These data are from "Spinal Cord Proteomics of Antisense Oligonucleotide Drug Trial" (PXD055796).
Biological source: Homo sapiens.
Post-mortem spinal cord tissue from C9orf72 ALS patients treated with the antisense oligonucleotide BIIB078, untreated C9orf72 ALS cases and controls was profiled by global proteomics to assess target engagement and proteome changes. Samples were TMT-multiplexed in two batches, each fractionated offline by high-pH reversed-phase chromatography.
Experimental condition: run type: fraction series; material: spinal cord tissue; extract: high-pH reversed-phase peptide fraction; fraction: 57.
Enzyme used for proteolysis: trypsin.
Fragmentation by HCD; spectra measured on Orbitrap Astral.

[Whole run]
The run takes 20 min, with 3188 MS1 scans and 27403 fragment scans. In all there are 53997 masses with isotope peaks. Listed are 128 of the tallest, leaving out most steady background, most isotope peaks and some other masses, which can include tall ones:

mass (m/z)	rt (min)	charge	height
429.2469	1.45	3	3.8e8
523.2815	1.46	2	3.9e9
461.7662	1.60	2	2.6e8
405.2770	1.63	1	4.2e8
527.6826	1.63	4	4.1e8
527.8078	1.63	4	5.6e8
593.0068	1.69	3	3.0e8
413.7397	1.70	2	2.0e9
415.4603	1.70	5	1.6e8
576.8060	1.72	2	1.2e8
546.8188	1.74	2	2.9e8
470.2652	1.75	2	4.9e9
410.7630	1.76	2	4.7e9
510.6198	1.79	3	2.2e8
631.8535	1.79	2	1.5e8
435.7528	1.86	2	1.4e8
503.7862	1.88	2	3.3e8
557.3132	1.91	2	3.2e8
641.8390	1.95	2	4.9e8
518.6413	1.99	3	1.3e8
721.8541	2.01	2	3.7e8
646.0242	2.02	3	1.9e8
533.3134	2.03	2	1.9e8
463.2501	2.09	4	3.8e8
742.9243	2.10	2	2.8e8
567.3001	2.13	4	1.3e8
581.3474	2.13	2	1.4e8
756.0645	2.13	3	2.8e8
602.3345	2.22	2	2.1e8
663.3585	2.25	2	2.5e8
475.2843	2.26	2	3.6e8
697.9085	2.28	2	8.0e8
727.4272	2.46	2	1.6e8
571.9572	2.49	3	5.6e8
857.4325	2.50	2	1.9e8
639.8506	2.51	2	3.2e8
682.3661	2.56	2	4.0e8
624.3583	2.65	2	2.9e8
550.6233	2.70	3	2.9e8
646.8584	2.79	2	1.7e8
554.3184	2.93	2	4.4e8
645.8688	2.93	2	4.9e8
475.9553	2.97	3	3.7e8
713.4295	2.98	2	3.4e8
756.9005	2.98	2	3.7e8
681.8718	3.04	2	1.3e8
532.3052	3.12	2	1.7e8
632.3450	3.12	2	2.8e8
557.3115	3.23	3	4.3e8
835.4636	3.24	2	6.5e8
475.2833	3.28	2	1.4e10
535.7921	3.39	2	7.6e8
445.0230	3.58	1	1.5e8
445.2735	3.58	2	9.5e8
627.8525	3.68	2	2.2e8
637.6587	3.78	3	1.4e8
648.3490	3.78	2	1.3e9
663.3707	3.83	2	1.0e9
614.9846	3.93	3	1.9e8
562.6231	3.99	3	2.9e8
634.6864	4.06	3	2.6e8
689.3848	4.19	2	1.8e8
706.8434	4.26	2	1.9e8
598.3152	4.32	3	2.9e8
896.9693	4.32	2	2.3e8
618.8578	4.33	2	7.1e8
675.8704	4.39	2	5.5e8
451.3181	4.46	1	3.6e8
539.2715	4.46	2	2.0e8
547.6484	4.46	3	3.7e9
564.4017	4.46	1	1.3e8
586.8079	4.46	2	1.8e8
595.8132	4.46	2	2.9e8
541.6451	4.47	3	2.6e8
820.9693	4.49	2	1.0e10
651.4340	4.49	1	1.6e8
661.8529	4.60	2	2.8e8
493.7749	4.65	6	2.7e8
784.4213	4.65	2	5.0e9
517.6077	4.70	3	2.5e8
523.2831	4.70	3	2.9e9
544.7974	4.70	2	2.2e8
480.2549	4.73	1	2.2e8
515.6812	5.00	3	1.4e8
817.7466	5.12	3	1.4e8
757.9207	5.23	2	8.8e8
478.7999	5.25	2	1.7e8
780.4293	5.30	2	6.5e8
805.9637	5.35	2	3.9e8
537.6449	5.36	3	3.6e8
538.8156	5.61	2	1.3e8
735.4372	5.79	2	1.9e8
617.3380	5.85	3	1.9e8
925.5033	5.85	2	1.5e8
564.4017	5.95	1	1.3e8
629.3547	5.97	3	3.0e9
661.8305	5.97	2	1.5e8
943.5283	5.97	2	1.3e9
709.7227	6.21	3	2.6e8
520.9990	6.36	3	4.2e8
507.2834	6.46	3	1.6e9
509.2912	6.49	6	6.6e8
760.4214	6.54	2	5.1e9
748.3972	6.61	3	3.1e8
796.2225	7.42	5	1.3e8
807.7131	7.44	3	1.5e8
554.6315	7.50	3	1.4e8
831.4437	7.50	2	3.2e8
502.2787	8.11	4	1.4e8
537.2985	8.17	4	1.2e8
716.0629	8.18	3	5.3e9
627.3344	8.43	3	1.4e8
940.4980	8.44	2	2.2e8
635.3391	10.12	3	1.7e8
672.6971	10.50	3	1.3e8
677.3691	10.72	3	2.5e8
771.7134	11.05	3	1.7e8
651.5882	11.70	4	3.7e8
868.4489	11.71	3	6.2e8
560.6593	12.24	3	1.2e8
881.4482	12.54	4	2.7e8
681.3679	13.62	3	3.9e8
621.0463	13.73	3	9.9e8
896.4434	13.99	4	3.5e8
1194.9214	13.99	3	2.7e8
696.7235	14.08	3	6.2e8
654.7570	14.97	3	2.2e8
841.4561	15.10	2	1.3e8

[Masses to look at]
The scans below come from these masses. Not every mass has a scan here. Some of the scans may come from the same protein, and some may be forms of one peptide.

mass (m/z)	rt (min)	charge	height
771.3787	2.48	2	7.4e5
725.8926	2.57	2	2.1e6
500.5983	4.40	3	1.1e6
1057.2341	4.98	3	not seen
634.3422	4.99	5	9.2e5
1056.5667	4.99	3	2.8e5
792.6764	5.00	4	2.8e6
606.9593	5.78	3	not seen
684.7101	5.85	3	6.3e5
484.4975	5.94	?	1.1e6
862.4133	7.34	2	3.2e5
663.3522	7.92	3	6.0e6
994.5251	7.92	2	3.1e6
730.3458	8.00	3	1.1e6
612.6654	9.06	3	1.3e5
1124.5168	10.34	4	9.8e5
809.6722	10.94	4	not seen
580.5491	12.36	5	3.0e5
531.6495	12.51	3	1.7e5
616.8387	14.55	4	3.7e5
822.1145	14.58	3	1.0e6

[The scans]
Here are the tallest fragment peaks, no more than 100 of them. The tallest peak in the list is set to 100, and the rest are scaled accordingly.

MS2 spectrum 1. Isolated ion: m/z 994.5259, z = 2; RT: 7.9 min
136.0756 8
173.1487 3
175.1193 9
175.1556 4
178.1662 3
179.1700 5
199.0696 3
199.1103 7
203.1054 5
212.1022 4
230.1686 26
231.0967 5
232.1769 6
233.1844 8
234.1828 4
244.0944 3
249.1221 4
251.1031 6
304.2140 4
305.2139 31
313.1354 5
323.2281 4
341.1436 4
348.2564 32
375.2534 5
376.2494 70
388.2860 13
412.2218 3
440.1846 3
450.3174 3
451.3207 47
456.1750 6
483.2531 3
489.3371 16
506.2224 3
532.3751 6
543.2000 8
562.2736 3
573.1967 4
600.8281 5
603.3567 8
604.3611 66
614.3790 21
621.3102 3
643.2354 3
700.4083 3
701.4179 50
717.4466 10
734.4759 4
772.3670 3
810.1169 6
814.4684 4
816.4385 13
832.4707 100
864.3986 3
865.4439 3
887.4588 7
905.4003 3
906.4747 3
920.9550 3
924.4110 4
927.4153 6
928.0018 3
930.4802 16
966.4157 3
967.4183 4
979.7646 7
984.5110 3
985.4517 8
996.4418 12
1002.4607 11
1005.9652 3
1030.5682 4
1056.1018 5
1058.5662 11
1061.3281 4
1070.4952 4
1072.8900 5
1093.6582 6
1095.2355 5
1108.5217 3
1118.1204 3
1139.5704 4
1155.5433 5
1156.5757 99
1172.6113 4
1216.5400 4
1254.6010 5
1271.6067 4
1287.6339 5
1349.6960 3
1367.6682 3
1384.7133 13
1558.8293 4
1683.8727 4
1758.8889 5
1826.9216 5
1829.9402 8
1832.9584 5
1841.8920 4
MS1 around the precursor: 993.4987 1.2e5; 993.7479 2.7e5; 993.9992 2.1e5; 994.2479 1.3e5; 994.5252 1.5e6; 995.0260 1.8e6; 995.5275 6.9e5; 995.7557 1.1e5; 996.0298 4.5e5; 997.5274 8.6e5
Marked peaks: y1 at 451.3207; y2 at 614.3790; y3 at 701.4179; y4 at 816.4385; y5 at 930.4802; y7 at 1156.5757; y8 at 1271.6067; b1 at 376.2494; b2 at 489.3371; b3 at 604.3611; b4 at 717.4466; b5 at 832.4707; b7 at 1058.5662; b8 at 1172.6113; b9 at 1287.6339; y9-NH3 at 1367.6682; b5-H2O at 814.4684; a1 at 348.2564; a7 at 1030.5682; internal-EN at 244.0944; internal-SY at 251.1031; internal-PEN at 341.1436; internal-DPEN at 456.1750; internal-PENDS at 543.2000; immonium Y at 136.0756; intact tag at 305.2139
Candidate peptides:
1) (tmtpro)-ALDLDPENDSYK(tmtpro) [firm]

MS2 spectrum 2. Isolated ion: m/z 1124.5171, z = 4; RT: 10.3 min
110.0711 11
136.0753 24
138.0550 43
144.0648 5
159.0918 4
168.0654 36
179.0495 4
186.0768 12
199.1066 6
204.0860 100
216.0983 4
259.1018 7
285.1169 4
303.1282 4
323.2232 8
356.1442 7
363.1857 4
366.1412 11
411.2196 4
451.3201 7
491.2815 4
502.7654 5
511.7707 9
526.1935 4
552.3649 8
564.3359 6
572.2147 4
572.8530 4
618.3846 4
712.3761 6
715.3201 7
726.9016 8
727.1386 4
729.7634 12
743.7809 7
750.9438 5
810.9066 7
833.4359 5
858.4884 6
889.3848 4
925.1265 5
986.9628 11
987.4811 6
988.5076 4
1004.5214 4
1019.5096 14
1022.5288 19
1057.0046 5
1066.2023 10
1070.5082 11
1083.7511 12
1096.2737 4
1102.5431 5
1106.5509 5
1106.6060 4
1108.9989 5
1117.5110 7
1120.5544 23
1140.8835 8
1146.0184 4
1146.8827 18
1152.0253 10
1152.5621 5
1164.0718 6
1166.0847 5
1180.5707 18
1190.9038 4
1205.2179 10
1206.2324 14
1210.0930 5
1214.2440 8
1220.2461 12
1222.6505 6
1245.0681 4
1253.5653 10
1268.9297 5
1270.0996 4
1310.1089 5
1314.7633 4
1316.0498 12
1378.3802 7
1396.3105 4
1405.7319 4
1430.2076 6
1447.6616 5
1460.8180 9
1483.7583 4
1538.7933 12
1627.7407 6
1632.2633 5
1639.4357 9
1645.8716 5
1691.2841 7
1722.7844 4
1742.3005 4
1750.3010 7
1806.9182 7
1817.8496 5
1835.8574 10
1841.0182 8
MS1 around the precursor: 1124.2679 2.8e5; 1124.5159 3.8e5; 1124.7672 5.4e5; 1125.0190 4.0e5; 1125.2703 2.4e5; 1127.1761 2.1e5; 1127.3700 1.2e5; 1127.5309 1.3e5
Marked peaks: y1 at 451.3201; y2 at 552.3649; y6 at 1022.5288; y6^2 at 511.7707; y8 at 1222.6505; y10 at 1483.7583; y11^2 at 810.9066; b4 at 833.4359; b6 at 1019.5096; b7 at 1120.5544; b10 at 1447.6616; b12 at 1722.7844; b13 at 1835.8574; b14^2 at 986.9628; b16^2 at 1117.5110; y6-H2O at 1004.5214; y6-H2O^2 at 502.7654; y18-H2O^2 at 1210.0930; b7-H2O at 1102.5431; b13-H2O at 1817.8496; b16-NH3^2 at 1108.9989; b17-H2O^2 at 1152.0253; ox HexNAc fragment at 138.0550; ox HexNAc fragment at 144.0648; ox HexNAc-2H2O at 168.0654; ox HexNAc-H2O at 186.0768; ox HexNAc at 204.0860; ox HexHexNAc at 366.1412; Y0^3 at 1152.5621; Y1^3 at 1220.2461; Y1+Fuc^3 at 1268.9297; internal-TP at 199.1066; internal-PEE at 356.1442; immonium H at 110.0711; immonium Y at 136.0753
Candidate peptides:
1) (tmtpro)-TYTYADTPDDFQLHN(HexNAc2Hex3Fuc1)FSLPEEDTK(tmtpro) picked at isotope +1 [good]

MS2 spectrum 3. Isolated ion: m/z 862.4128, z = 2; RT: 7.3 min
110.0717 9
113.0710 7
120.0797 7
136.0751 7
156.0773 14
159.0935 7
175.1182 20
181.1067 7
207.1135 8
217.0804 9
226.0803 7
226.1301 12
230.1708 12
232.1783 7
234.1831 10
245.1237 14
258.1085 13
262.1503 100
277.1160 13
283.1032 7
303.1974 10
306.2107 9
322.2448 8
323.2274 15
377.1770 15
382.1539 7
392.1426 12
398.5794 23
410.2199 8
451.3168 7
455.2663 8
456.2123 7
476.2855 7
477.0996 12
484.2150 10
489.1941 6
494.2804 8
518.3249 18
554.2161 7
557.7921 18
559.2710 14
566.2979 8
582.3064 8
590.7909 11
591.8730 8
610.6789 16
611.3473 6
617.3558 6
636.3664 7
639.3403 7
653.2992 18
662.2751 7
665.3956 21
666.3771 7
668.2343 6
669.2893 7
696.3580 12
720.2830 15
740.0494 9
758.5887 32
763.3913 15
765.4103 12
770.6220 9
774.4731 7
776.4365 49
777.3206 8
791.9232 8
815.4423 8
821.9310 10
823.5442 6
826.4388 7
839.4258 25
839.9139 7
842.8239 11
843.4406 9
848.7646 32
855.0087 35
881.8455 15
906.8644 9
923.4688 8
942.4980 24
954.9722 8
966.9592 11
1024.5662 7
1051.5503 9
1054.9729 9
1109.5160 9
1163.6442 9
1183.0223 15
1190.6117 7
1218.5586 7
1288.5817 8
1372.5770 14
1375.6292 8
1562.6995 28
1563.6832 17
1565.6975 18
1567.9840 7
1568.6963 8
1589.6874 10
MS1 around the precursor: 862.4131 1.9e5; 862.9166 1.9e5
Marked peaks: y1 at 175.1182; y2 at 262.1503; y3 at 377.1770; b3 at 639.3403; b4 at 696.3580; b5 at 843.4406; b6 at 942.4980; y2-NH3 at 245.1237; y4-NH3 at 489.1941; a3 at 611.3473; internal-FED at 392.1426; immonium F at 120.0797; immonium Y at 136.0751
Candidate peptides:
1) (tmtpro)-NGYGFVEFEDSR [firm]

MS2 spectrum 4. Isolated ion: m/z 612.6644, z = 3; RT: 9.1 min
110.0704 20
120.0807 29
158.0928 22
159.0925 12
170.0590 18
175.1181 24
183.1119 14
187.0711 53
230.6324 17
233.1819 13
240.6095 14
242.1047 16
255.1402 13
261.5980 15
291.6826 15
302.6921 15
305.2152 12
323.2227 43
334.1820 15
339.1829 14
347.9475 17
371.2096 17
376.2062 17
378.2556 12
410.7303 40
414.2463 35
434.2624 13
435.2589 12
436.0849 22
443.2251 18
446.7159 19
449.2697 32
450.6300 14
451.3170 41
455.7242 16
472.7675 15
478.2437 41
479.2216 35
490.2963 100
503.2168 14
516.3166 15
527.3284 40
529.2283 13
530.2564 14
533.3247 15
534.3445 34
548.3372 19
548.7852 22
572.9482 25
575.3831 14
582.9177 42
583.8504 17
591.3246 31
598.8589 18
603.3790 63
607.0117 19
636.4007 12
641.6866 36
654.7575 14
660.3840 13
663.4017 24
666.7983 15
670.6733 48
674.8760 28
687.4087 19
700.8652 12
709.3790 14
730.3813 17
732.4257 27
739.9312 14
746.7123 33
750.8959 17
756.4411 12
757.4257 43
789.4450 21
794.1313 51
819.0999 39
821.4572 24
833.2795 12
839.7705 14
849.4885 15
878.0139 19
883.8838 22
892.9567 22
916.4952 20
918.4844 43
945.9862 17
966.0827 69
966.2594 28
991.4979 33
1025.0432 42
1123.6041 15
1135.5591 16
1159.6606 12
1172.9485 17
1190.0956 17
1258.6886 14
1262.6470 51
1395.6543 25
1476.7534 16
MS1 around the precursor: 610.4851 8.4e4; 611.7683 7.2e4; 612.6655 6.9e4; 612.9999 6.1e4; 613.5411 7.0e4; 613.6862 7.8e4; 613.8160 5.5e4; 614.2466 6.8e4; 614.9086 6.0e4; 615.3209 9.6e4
Marked peaks: y1 at 175.1181; y4 at 478.2437; y5 at 591.3246; b2 at 490.2963; b3 at 603.3790; b4 at 732.4257; b5 at 789.4450; b6 at 918.4844; y1-NH3 at 158.0928; y4-CH4SO at 414.2463; y5-CH4SO at 527.3284; a3 at 575.3831; intact tag at 305.2152
Candidate peptides:
1) (tmtpro)-GQIEGEVDLIGM(ox)VR [firm]

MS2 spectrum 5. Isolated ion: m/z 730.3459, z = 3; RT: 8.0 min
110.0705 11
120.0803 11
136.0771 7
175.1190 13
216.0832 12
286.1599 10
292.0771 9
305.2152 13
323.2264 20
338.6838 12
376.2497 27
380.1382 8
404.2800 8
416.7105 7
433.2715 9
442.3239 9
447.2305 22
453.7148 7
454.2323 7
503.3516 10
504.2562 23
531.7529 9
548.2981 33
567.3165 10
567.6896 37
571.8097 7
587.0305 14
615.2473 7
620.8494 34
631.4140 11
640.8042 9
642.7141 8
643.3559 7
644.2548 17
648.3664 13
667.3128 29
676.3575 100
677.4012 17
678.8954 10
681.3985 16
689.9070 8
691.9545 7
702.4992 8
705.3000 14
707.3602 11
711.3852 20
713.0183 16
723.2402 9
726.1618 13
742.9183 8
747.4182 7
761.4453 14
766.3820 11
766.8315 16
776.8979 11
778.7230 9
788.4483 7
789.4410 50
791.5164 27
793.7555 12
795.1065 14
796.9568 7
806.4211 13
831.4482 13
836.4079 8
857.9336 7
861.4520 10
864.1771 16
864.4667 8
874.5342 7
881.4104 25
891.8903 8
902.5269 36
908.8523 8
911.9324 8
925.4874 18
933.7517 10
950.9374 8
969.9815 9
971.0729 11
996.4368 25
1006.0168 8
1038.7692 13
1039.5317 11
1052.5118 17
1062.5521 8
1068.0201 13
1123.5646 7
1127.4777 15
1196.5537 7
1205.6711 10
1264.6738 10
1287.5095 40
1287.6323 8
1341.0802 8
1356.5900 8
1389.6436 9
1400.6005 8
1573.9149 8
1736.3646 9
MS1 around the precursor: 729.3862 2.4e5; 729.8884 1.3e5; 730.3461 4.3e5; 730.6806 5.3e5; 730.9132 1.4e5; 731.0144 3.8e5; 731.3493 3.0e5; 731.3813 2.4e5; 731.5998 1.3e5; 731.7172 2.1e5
Marked peaks: y1 at 175.1190; y4 at 447.2305; y5 at 504.2562; y6 at 667.3128; y7 at 766.3820; y8 at 881.4104; y9 at 996.4368; y10 at 1127.4777; y11 at 1287.5095; y11^2 at 644.2548; y12 at 1400.6005; b1 at 376.2497; b2 at 433.2715; b3 at 548.2981; b4 at 676.3575; b5 at 789.4410; b6 at 902.5269; b7 at 1062.5521; a4 at 648.3664; a5 at 761.4453; a6 at 874.5342; immonium Y at 136.0771; intact tag at 305.2152
Candidate peptides:
1) (tmtpro)-AGDQIIC(cam)MDDVYGGTNR [firm]

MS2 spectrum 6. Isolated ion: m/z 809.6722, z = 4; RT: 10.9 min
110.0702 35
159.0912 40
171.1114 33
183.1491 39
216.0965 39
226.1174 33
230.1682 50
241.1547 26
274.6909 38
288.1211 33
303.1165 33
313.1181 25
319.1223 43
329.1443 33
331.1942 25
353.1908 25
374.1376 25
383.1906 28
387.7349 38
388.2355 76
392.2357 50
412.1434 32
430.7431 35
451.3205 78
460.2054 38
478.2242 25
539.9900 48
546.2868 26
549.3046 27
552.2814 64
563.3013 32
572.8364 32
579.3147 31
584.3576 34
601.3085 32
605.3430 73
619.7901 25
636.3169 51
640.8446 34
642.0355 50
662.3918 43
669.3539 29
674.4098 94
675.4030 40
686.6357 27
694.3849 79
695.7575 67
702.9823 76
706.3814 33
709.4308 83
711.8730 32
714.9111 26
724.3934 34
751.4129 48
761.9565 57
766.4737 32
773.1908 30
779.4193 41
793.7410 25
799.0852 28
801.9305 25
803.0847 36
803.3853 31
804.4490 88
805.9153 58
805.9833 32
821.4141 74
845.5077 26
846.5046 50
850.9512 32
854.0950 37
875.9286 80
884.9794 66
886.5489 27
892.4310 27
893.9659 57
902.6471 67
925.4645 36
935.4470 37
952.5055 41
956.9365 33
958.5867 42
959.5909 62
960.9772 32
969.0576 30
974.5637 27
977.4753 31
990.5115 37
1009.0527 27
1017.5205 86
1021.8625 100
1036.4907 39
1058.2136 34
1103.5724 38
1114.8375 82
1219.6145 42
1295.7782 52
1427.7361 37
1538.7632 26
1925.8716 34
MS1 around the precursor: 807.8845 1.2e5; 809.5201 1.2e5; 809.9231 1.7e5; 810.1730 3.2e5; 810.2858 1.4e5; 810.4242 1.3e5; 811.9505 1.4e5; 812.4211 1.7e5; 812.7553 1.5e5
Marked peaks: y1 at 451.3205; y3 at 675.4030; y4 at 804.4490; y9^2 at 711.8730; y11^3 at 546.2868; y12^2 at 875.9286; y13^2 at 925.4645; y14^2 at 960.9772; y15^2 at 1017.5205; b4 at 674.4098; b8 at 1103.5724; immonium H at 110.0702
Candidate peptides:
1) (tmtpro)-AGLQEGDQVLAVNDVDFQDIEHSK(tmtpro) [good]

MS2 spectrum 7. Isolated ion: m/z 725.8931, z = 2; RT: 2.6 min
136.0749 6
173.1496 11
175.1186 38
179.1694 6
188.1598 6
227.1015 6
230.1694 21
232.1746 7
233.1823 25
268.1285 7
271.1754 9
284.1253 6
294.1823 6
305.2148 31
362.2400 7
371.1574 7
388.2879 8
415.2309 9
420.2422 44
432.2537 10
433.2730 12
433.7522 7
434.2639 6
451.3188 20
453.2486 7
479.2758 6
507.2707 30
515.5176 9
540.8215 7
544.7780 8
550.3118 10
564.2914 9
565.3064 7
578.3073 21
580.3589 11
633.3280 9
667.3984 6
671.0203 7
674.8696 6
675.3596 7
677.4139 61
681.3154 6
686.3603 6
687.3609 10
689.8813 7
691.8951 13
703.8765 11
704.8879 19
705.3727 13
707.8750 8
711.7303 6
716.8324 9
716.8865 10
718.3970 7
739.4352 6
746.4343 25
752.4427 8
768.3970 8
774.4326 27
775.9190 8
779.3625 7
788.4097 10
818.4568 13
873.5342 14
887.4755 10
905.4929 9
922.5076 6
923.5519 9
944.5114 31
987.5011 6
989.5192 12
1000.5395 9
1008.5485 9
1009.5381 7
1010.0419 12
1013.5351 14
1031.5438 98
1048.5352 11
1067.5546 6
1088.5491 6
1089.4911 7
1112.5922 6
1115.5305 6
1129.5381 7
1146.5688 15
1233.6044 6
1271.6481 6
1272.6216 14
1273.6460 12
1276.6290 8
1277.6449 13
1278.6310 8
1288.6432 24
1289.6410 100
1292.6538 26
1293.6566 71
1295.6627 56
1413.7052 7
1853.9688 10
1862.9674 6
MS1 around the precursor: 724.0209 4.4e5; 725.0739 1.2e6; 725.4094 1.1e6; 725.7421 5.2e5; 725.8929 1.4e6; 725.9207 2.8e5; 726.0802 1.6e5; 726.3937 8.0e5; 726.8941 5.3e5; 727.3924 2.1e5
Marked peaks: y1 at 175.1186; y4 at 432.2537; y6 at 633.3280; y9 at 944.5114; y10 at 1031.5438; b1 at 420.2422; b2 at 507.2707; b4 at 705.3727; b5 at 818.4568; b6 at 905.4929; y2-NH3 at 271.1754; y4-NH3 at 415.2309; y10-H2O at 1013.5351; b4-H2O at 687.3609; b6-H2O at 887.4755; b8-H2O at 1088.5491; b9-NH3 at 1146.5688; a2 at 479.2758; parent-H2O^2 at 716.8865; intact tag at 305.2148
Candidate peptides:
1) (tmtpro)-DSPTLSNSGIR [firm]

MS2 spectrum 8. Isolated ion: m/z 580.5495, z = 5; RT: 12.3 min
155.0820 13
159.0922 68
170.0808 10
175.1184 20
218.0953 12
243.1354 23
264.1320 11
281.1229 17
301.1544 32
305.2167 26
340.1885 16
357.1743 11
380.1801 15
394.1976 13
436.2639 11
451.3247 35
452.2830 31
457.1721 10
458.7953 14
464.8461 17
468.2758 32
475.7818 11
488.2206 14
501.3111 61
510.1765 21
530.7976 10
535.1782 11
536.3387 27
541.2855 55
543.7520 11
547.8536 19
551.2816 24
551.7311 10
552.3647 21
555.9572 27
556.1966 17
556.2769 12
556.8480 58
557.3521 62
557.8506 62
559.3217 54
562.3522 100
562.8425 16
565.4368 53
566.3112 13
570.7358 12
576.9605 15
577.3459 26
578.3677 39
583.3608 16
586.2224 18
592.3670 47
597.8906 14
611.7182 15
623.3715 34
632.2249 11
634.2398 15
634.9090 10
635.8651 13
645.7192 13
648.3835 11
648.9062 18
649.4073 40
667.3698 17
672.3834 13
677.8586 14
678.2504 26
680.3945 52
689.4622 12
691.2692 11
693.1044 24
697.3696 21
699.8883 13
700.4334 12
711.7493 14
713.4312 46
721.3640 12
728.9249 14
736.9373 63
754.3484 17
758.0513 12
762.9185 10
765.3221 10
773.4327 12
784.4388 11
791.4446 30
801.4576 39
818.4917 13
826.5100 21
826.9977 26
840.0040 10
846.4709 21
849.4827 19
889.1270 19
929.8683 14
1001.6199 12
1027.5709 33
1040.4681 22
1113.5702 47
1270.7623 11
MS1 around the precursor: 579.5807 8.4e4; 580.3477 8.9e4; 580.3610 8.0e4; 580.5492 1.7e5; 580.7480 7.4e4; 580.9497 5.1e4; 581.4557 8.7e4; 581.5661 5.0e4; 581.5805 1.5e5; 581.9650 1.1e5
Marked peaks: y1 at 175.1184; y6 at 1001.6199; y6^2 at 501.3111; y7^2 at 557.8506; y8^2 at 623.3715; y10^2 at 736.9373; y11^2 at 801.4576; b1 at 452.2830; b3 at 680.3945; b4^2 at 556.8480; b5^2 at 592.3670; b6^2 at 648.9062; b7^2 at 713.4312; b9^2 at 826.9977; y12-NH3^2 at 849.4827; b4-H2O^2 at 547.8536; b5-H2O^2 at 583.3608; b9-NH3^2 at 818.4917; internal-ELN at 357.1743; b4^2 M+1 at 557.3521; b6^2 M+1 at 649.4073
Candidate peptides:
1) (tmtpro)-FLDK(tmtpro)ALELNMLSLK(tmtpro)GHR picked at isotope +1 [firm]

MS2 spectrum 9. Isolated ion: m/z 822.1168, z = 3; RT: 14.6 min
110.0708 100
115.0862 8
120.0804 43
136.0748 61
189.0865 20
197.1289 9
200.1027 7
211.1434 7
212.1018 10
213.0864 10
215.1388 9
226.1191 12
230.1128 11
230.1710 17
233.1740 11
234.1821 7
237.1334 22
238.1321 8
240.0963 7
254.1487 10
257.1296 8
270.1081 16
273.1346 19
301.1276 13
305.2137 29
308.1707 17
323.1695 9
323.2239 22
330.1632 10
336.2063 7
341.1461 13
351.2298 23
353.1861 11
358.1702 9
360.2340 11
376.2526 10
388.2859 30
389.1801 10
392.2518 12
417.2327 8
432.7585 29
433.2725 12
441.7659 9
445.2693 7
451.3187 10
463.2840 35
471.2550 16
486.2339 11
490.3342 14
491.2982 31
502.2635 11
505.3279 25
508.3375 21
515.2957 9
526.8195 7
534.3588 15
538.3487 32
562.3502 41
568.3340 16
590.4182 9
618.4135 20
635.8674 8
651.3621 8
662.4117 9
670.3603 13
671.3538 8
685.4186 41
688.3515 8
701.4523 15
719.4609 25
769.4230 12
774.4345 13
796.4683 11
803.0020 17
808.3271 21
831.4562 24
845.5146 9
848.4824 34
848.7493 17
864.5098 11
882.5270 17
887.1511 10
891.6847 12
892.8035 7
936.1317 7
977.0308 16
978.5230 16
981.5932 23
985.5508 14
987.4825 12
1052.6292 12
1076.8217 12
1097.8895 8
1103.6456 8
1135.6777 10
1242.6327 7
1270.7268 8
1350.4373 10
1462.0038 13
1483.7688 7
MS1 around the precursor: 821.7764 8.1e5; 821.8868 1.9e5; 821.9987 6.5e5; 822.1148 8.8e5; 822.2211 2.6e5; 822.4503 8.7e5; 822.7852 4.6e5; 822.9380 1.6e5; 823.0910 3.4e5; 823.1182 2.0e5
Marked peaks: y1 at 451.3187; y2 at 538.3487; y3 at 685.4186; y4 at 848.4824; b2 at 505.3279; b3 at 618.4135; b4 at 719.4609; b5 at 882.5270; b6 at 981.5932; b7 at 1052.6292; y4-NH3 at 831.4562; b4-H2O at 701.4523; b5-H2O at 864.5098; a3 at 590.4182; immonium H at 110.0708; immonium F at 120.0804; immonium Y at 136.0748; intact tag at 305.2137
Candidate peptides:
1) (tmtpro)-SIITYVATYYHYFSK(tmtpro) [firm]

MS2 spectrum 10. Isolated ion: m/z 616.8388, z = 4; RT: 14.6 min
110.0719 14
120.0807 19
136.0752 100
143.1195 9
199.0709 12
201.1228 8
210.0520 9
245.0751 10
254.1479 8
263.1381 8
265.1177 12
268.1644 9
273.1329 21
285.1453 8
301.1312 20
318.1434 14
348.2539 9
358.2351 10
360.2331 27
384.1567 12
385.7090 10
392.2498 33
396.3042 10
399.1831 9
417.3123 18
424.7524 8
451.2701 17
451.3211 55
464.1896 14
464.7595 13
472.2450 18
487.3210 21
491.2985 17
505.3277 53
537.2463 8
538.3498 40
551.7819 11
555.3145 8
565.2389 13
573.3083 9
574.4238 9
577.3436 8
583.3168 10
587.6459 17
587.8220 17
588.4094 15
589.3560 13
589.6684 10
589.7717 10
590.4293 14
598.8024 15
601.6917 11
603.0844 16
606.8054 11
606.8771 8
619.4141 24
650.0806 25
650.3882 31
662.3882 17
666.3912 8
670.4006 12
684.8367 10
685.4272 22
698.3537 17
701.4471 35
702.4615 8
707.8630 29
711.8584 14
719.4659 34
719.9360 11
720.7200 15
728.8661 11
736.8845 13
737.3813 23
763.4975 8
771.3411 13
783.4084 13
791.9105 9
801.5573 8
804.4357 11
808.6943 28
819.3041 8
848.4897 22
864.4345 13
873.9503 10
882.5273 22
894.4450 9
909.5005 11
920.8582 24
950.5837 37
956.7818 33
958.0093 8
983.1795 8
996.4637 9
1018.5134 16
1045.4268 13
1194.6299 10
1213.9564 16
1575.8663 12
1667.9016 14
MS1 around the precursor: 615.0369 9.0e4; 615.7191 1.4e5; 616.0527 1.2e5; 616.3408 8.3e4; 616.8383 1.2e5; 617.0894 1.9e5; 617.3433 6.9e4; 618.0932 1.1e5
The same neutral mass as scan 9, at another charge and at about the same time. Shared peaks include scan 9's b2, b4, b5, y1, y2, y3 and y4.
Marked peaks: y1 at 451.3211; y2 at 538.3498; y3 at 685.4272; y4 at 848.4897; y4^2 at 424.7524; y10^2 at 791.9105; b1 at 392.2498; b2 at 505.3277; b4 at 719.4659; b5 at 882.5273; y8-NH3^2 at 698.3537; y10-NH3^2 at 783.4084; y11-H2O^2 at 864.4345; b2-H2O at 487.3210; b4-H2O at 701.4471; a3 at 590.4293; internal-TYYH at 565.2389; immonium H at 110.0719; immonium F at 120.0807; immonium Y at 136.0752
Candidate peptides:
1) (tmtpro)-SIITYVATYYHYFSK(tmtpro) [firm]

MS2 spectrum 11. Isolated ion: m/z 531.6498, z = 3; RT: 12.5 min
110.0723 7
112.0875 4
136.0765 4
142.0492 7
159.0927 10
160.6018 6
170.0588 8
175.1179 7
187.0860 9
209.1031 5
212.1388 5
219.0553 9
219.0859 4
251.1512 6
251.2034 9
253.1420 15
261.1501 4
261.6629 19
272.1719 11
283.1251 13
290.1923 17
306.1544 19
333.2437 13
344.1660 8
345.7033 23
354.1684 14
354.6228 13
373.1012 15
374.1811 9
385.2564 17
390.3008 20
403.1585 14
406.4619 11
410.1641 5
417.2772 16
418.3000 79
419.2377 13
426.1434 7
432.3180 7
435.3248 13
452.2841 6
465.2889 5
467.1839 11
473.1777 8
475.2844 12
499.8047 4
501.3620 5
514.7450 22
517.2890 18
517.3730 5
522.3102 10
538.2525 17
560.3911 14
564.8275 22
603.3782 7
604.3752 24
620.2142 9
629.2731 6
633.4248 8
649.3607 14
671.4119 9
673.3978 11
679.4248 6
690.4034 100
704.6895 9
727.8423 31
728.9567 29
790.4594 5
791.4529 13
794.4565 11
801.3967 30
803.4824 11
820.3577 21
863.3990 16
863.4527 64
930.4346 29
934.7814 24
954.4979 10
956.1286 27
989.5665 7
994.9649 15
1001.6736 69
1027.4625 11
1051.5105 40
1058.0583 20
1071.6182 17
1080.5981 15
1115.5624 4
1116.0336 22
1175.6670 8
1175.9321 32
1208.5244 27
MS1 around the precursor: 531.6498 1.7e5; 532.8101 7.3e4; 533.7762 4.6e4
Marked peaks: y1 at 175.1179; y2 at 272.1719; y3 at 385.2564; y4 at 522.3102; y4^2 at 261.6629; y6 at 690.4034; y6^2 at 345.7033; y7 at 803.4824; y8 at 989.5665; y9 at 1175.6670; b1 at 418.3000; b2 at 604.3752; b3 at 790.4594; b6 at 1071.6182; a1 at 390.3008; internal-PAH at 306.1544; internal-LPAH at 419.2377; immonium H at 110.0723; immonium R-NH3 at 112.0875; immonium W at 159.0927
Candidate peptides:
1) (tmtpro)-LWWLPAHLPR [firm]

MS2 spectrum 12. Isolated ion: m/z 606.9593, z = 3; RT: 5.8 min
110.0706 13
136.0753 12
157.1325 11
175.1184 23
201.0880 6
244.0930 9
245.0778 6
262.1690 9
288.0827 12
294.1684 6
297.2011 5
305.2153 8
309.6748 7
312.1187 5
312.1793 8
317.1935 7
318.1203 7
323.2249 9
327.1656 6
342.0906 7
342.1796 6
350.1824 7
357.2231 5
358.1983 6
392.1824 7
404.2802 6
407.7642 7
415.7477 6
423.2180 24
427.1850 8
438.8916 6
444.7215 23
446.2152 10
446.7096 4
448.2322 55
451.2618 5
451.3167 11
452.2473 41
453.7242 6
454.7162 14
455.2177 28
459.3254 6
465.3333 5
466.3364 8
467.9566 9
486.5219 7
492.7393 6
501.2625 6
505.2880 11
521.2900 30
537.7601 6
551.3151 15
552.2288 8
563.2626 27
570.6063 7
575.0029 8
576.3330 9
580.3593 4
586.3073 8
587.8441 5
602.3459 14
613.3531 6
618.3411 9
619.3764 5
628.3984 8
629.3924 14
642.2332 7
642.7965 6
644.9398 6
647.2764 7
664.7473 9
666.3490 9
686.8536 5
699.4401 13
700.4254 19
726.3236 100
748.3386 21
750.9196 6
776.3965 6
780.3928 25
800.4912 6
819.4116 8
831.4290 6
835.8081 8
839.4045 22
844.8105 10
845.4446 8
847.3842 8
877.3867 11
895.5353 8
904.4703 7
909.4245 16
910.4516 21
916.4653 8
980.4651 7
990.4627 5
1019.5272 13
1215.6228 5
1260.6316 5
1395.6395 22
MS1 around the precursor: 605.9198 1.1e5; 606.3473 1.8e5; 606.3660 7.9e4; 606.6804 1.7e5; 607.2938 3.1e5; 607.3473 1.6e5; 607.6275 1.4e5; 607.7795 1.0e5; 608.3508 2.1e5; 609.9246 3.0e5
Marked peaks: no ion series assigned
Candidate peptides: none found

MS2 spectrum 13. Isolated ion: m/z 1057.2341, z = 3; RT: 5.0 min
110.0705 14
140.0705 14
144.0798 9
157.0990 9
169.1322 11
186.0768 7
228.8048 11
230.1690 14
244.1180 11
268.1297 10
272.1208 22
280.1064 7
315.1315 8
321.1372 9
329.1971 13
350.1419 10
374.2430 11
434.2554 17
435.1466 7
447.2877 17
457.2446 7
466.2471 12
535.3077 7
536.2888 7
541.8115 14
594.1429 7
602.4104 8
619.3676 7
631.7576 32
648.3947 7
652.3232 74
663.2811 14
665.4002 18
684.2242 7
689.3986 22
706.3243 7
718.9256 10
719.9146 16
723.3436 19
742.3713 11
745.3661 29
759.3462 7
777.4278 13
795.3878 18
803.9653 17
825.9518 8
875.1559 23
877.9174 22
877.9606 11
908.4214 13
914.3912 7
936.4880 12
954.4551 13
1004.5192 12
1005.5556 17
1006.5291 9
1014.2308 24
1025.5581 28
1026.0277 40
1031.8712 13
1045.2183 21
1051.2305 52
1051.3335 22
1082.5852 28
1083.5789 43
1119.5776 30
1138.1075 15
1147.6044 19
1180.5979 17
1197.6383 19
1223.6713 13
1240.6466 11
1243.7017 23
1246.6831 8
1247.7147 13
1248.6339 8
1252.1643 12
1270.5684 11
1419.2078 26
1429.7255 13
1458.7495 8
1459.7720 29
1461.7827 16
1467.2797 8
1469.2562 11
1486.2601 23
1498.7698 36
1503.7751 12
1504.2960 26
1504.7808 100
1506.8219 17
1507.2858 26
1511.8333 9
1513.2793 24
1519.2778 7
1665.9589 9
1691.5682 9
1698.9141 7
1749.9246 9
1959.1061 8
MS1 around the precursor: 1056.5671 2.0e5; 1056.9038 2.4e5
Marked peaks: y3 at 329.1971; y4 at 466.2471; y6 at 723.3436; y9 at 1004.5192; y10^2 at 718.9256; y12^2 at 803.9653; b1 at 434.2554; b2 at 535.3077; b3 at 648.3947; b4 at 777.4278; b6 at 1005.5556; b7 at 1119.5776; b14^2 at 1082.5852; y6-NH3 at 706.3243; y18-NH3^2 at 1138.1075; y20-NH3^2 at 1252.1643; immonium H at 110.0705
Candidate peptides:
1) (tmtpro)-ETLEVENQQEGGLK(tmtpro)PLAQEHGPR picked at isotope +2 [good]

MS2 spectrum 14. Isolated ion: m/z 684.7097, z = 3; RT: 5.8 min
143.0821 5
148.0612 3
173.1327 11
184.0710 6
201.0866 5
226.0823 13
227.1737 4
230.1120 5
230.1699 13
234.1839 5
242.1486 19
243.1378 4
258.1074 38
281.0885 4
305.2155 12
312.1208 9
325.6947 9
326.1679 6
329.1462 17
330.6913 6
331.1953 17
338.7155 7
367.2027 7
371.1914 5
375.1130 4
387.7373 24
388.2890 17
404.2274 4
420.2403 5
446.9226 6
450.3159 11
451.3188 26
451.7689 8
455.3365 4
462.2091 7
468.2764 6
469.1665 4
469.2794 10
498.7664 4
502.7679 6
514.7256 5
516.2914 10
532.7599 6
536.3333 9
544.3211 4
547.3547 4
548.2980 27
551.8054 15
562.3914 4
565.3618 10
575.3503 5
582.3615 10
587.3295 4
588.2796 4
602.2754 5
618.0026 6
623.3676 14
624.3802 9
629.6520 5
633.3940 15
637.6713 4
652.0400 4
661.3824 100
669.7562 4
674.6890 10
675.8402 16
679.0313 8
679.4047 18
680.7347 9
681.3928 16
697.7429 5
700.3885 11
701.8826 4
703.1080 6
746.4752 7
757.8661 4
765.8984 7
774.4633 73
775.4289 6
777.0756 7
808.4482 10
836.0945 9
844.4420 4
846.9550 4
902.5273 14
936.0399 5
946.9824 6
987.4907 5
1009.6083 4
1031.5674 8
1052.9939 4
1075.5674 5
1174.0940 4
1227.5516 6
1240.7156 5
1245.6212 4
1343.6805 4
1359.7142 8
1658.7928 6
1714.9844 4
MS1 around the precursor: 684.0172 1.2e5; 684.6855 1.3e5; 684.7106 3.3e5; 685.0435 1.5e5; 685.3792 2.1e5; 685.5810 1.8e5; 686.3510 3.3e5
Marked peaks: y1 at 451.3188; y2 at 565.3618; y3 at 679.4047; y4 at 808.4482; b1 at 420.2403; b2 at 548.2980; b3 at 661.3824; b4 at 774.4633; b5 at 902.5273; b6 at 1031.5674; y2-H2O at 547.3547; y7-NH3^2 at 502.7679; a3 at 633.3940; a4 at 746.4752; parent-NH3^3 at 679.0313; internal-QEA at 329.1462; internal-IQE at 371.1914; intact tag at 305.2155
Candidate peptides:
1) (tmtpro)-DQLIQEAAAENNK(tmtpro) [firm]

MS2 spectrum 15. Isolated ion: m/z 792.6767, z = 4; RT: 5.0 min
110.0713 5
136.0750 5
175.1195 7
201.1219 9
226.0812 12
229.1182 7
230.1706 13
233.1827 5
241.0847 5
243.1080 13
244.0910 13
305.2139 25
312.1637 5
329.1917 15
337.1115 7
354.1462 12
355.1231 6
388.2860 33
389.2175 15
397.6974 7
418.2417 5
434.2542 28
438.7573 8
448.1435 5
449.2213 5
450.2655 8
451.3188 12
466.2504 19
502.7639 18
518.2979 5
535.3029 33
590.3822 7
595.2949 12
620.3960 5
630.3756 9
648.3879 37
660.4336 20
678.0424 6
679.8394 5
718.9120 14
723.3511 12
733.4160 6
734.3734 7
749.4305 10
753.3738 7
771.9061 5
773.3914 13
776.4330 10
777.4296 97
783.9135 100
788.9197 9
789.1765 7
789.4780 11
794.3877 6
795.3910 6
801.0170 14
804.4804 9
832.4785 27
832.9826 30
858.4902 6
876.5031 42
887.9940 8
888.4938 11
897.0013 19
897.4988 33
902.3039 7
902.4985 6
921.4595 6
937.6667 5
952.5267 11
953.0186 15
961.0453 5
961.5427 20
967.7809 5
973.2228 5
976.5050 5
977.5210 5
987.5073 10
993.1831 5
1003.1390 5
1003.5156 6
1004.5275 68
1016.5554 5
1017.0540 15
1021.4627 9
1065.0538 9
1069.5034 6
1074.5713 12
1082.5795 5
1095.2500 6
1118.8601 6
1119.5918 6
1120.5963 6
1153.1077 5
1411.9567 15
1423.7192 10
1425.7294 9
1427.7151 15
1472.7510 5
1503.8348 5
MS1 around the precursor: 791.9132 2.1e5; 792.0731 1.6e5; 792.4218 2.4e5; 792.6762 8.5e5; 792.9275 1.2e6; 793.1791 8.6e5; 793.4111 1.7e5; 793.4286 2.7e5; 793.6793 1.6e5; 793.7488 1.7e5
Marked peaks: y1 at 175.1195; y3 at 329.1917; y4 at 466.2504; y5 at 595.2949; y6 at 723.3511; y7 at 794.3877; y7^2 at 397.6974; y9 at 1004.5275; y9^2 at 502.7639; y10^2 at 718.9120; y13^2 at 832.4785; y14^2 at 897.0013; y15^2 at 961.0453; b1 at 434.2542; b2 at 535.3029; b3 at 648.3879; b4 at 777.4296; b5 at 876.5031; b7 at 1119.5918; b14^2 at 1082.5795; y3-NH3 at 312.1637; y4-NH3 at 449.2213; y9-NH3 at 987.5073; y14-H2O^2 at 887.9940; y14-NH3^2 at 888.4938; y15-NH3^2 at 952.5267; y16-NH3^2 at 1016.5554; b3-H2O at 630.3756; b5-H2O at 858.4902; a3 at 620.3960; a4 at 749.4305; internal-EV-CO at 201.1219; internal-EN-H2O at 226.0812; internal-EV at 229.1182; internal-NQ at 243.1080; internal-EN at 244.0910; internal-GGLK(tmtpro) at 660.4336; immonium H at 110.0713; intact tag at 305.2139; y13^2 M+1 at 832.9826; y14^2 M+1 at 897.4988; b7 M+1 at 1120.5963
Candidate peptides:
1) (tmtpro)-ETLEVENQQEGGLK(tmtpro)PLAQEHGPR [firm]

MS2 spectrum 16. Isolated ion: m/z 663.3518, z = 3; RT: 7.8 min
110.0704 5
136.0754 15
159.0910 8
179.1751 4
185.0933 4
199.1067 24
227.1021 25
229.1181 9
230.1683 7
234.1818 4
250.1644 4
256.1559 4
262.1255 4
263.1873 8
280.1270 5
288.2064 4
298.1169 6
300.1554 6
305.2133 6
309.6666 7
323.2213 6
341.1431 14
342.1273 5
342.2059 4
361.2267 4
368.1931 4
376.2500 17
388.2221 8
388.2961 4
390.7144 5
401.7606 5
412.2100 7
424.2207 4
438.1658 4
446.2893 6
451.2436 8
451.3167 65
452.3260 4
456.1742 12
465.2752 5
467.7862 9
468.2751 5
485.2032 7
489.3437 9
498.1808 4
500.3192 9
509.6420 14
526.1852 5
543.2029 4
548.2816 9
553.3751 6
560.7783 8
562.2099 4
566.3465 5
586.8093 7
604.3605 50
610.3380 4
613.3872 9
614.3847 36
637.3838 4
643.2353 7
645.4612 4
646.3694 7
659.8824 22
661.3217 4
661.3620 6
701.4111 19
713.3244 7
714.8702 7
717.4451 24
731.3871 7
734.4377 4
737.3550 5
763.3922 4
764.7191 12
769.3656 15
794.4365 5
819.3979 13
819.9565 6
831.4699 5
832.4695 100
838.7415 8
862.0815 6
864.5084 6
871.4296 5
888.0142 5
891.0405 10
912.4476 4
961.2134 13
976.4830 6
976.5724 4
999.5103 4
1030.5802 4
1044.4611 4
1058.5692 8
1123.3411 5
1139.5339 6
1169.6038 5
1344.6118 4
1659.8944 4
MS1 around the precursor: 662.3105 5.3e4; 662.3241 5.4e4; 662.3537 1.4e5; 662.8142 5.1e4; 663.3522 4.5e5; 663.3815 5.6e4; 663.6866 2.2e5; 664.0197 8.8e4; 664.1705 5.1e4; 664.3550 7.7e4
Same neutral mass as scan 1, at another charge and at about the same time. Recurring here: scan 1's b1, b3, b4, b5, b7, y1, y2 and y3.
Marked peaks: y1 at 451.3167; y2 at 614.3847; y3 at 701.4111; b1 at 376.2500; b3 at 604.3605; b4 at 717.4451; b5 at 832.4695; b7 at 1058.5692; y3-H2O^2 at 342.2059; y7-NH3 at 1139.5339; internal-PEN at 341.1431; internal-DPE at 342.1273; internal-DPEN at 456.1742; internal-PENDS at 543.2029; immonium Y at 136.0754; intact tag at 305.2133
Candidate peptides:
1) (tmtpro)-ALDLDPENDSYK(tmtpro) [firm]

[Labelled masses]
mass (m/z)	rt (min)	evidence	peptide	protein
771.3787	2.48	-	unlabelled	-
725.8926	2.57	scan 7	(tmtpro)-DSPTLSNSGIR	ATP13A1
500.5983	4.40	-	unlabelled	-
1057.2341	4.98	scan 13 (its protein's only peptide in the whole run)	(tmtpro)-ETLEVENQQEGGLK(tmtpro)PLAQEHGPR picked at isotope +2	NACAD (rests on one peptide)
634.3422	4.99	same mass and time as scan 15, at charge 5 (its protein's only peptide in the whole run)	(tmtpro)-ETLEVENQQEGGLK(tmtpro)PLAQEHGPR	NACAD (rests on one peptide)
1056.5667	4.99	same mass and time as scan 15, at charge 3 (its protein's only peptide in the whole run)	(tmtpro)-ETLEVENQQEGGLK(tmtpro)PLAQEHGPR	NACAD (rests on one peptide)
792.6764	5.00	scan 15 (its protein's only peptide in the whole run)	(tmtpro)-ETLEVENQQEGGLK(tmtpro)PLAQEHGPR	NACAD (rests on one peptide)
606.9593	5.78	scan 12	unlabelled	-
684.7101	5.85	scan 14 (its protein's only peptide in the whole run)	(tmtpro)-DQLIQEAAAENNK(tmtpro)	GOLGB1 (rests on one peptide)
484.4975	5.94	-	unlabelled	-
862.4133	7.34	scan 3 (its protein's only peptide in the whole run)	(tmtpro)-NGYGFVEFEDSR	SRSF6 (rests on one peptide)
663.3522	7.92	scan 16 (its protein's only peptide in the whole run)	(tmtpro)-ALDLDPENDSYK(tmtpro)	SGTB (rests on one peptide)
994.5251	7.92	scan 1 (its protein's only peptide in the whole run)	(tmtpro)-ALDLDPENDSYK(tmtpro)	SGTB (rests on one peptide)
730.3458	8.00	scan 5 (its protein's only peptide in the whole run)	(tmtpro)-AGDQIIC(cam)MDDVYGGTNR	CTH (rests on one peptide)
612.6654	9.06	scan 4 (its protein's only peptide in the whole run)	(tmtpro)-GQIEGEVDLIGM(ox)VR	SURF1 (rests on one peptide)
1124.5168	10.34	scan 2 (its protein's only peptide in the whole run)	(tmtpro)-TYTYADTPDDFQLHN(HexNAc2Hex3Fuc1)FSLPEEDTK(tmtpro) picked at isotope +1	GBA1 (rests on one peptide)
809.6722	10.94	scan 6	(tmtpro)-AGLQEGDQVLAVNDVDFQDIEHSK(tmtpro)	PDZD11
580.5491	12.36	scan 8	(tmtpro)-FLDK(tmtpro)ALELNMLSLK(tmtpro)GHR picked at isotope +1	PSAT1
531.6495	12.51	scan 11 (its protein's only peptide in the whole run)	(tmtpro)-LWWLPAHLPR	NWD2 (rests on one peptide)
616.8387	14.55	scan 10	(tmtpro)-SIITYVATYYHYFSK(tmtpro)	SPTBN2
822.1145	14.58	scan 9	(tmtpro)-SIITYVATYYHYFSK(tmtpro)	SPTBN2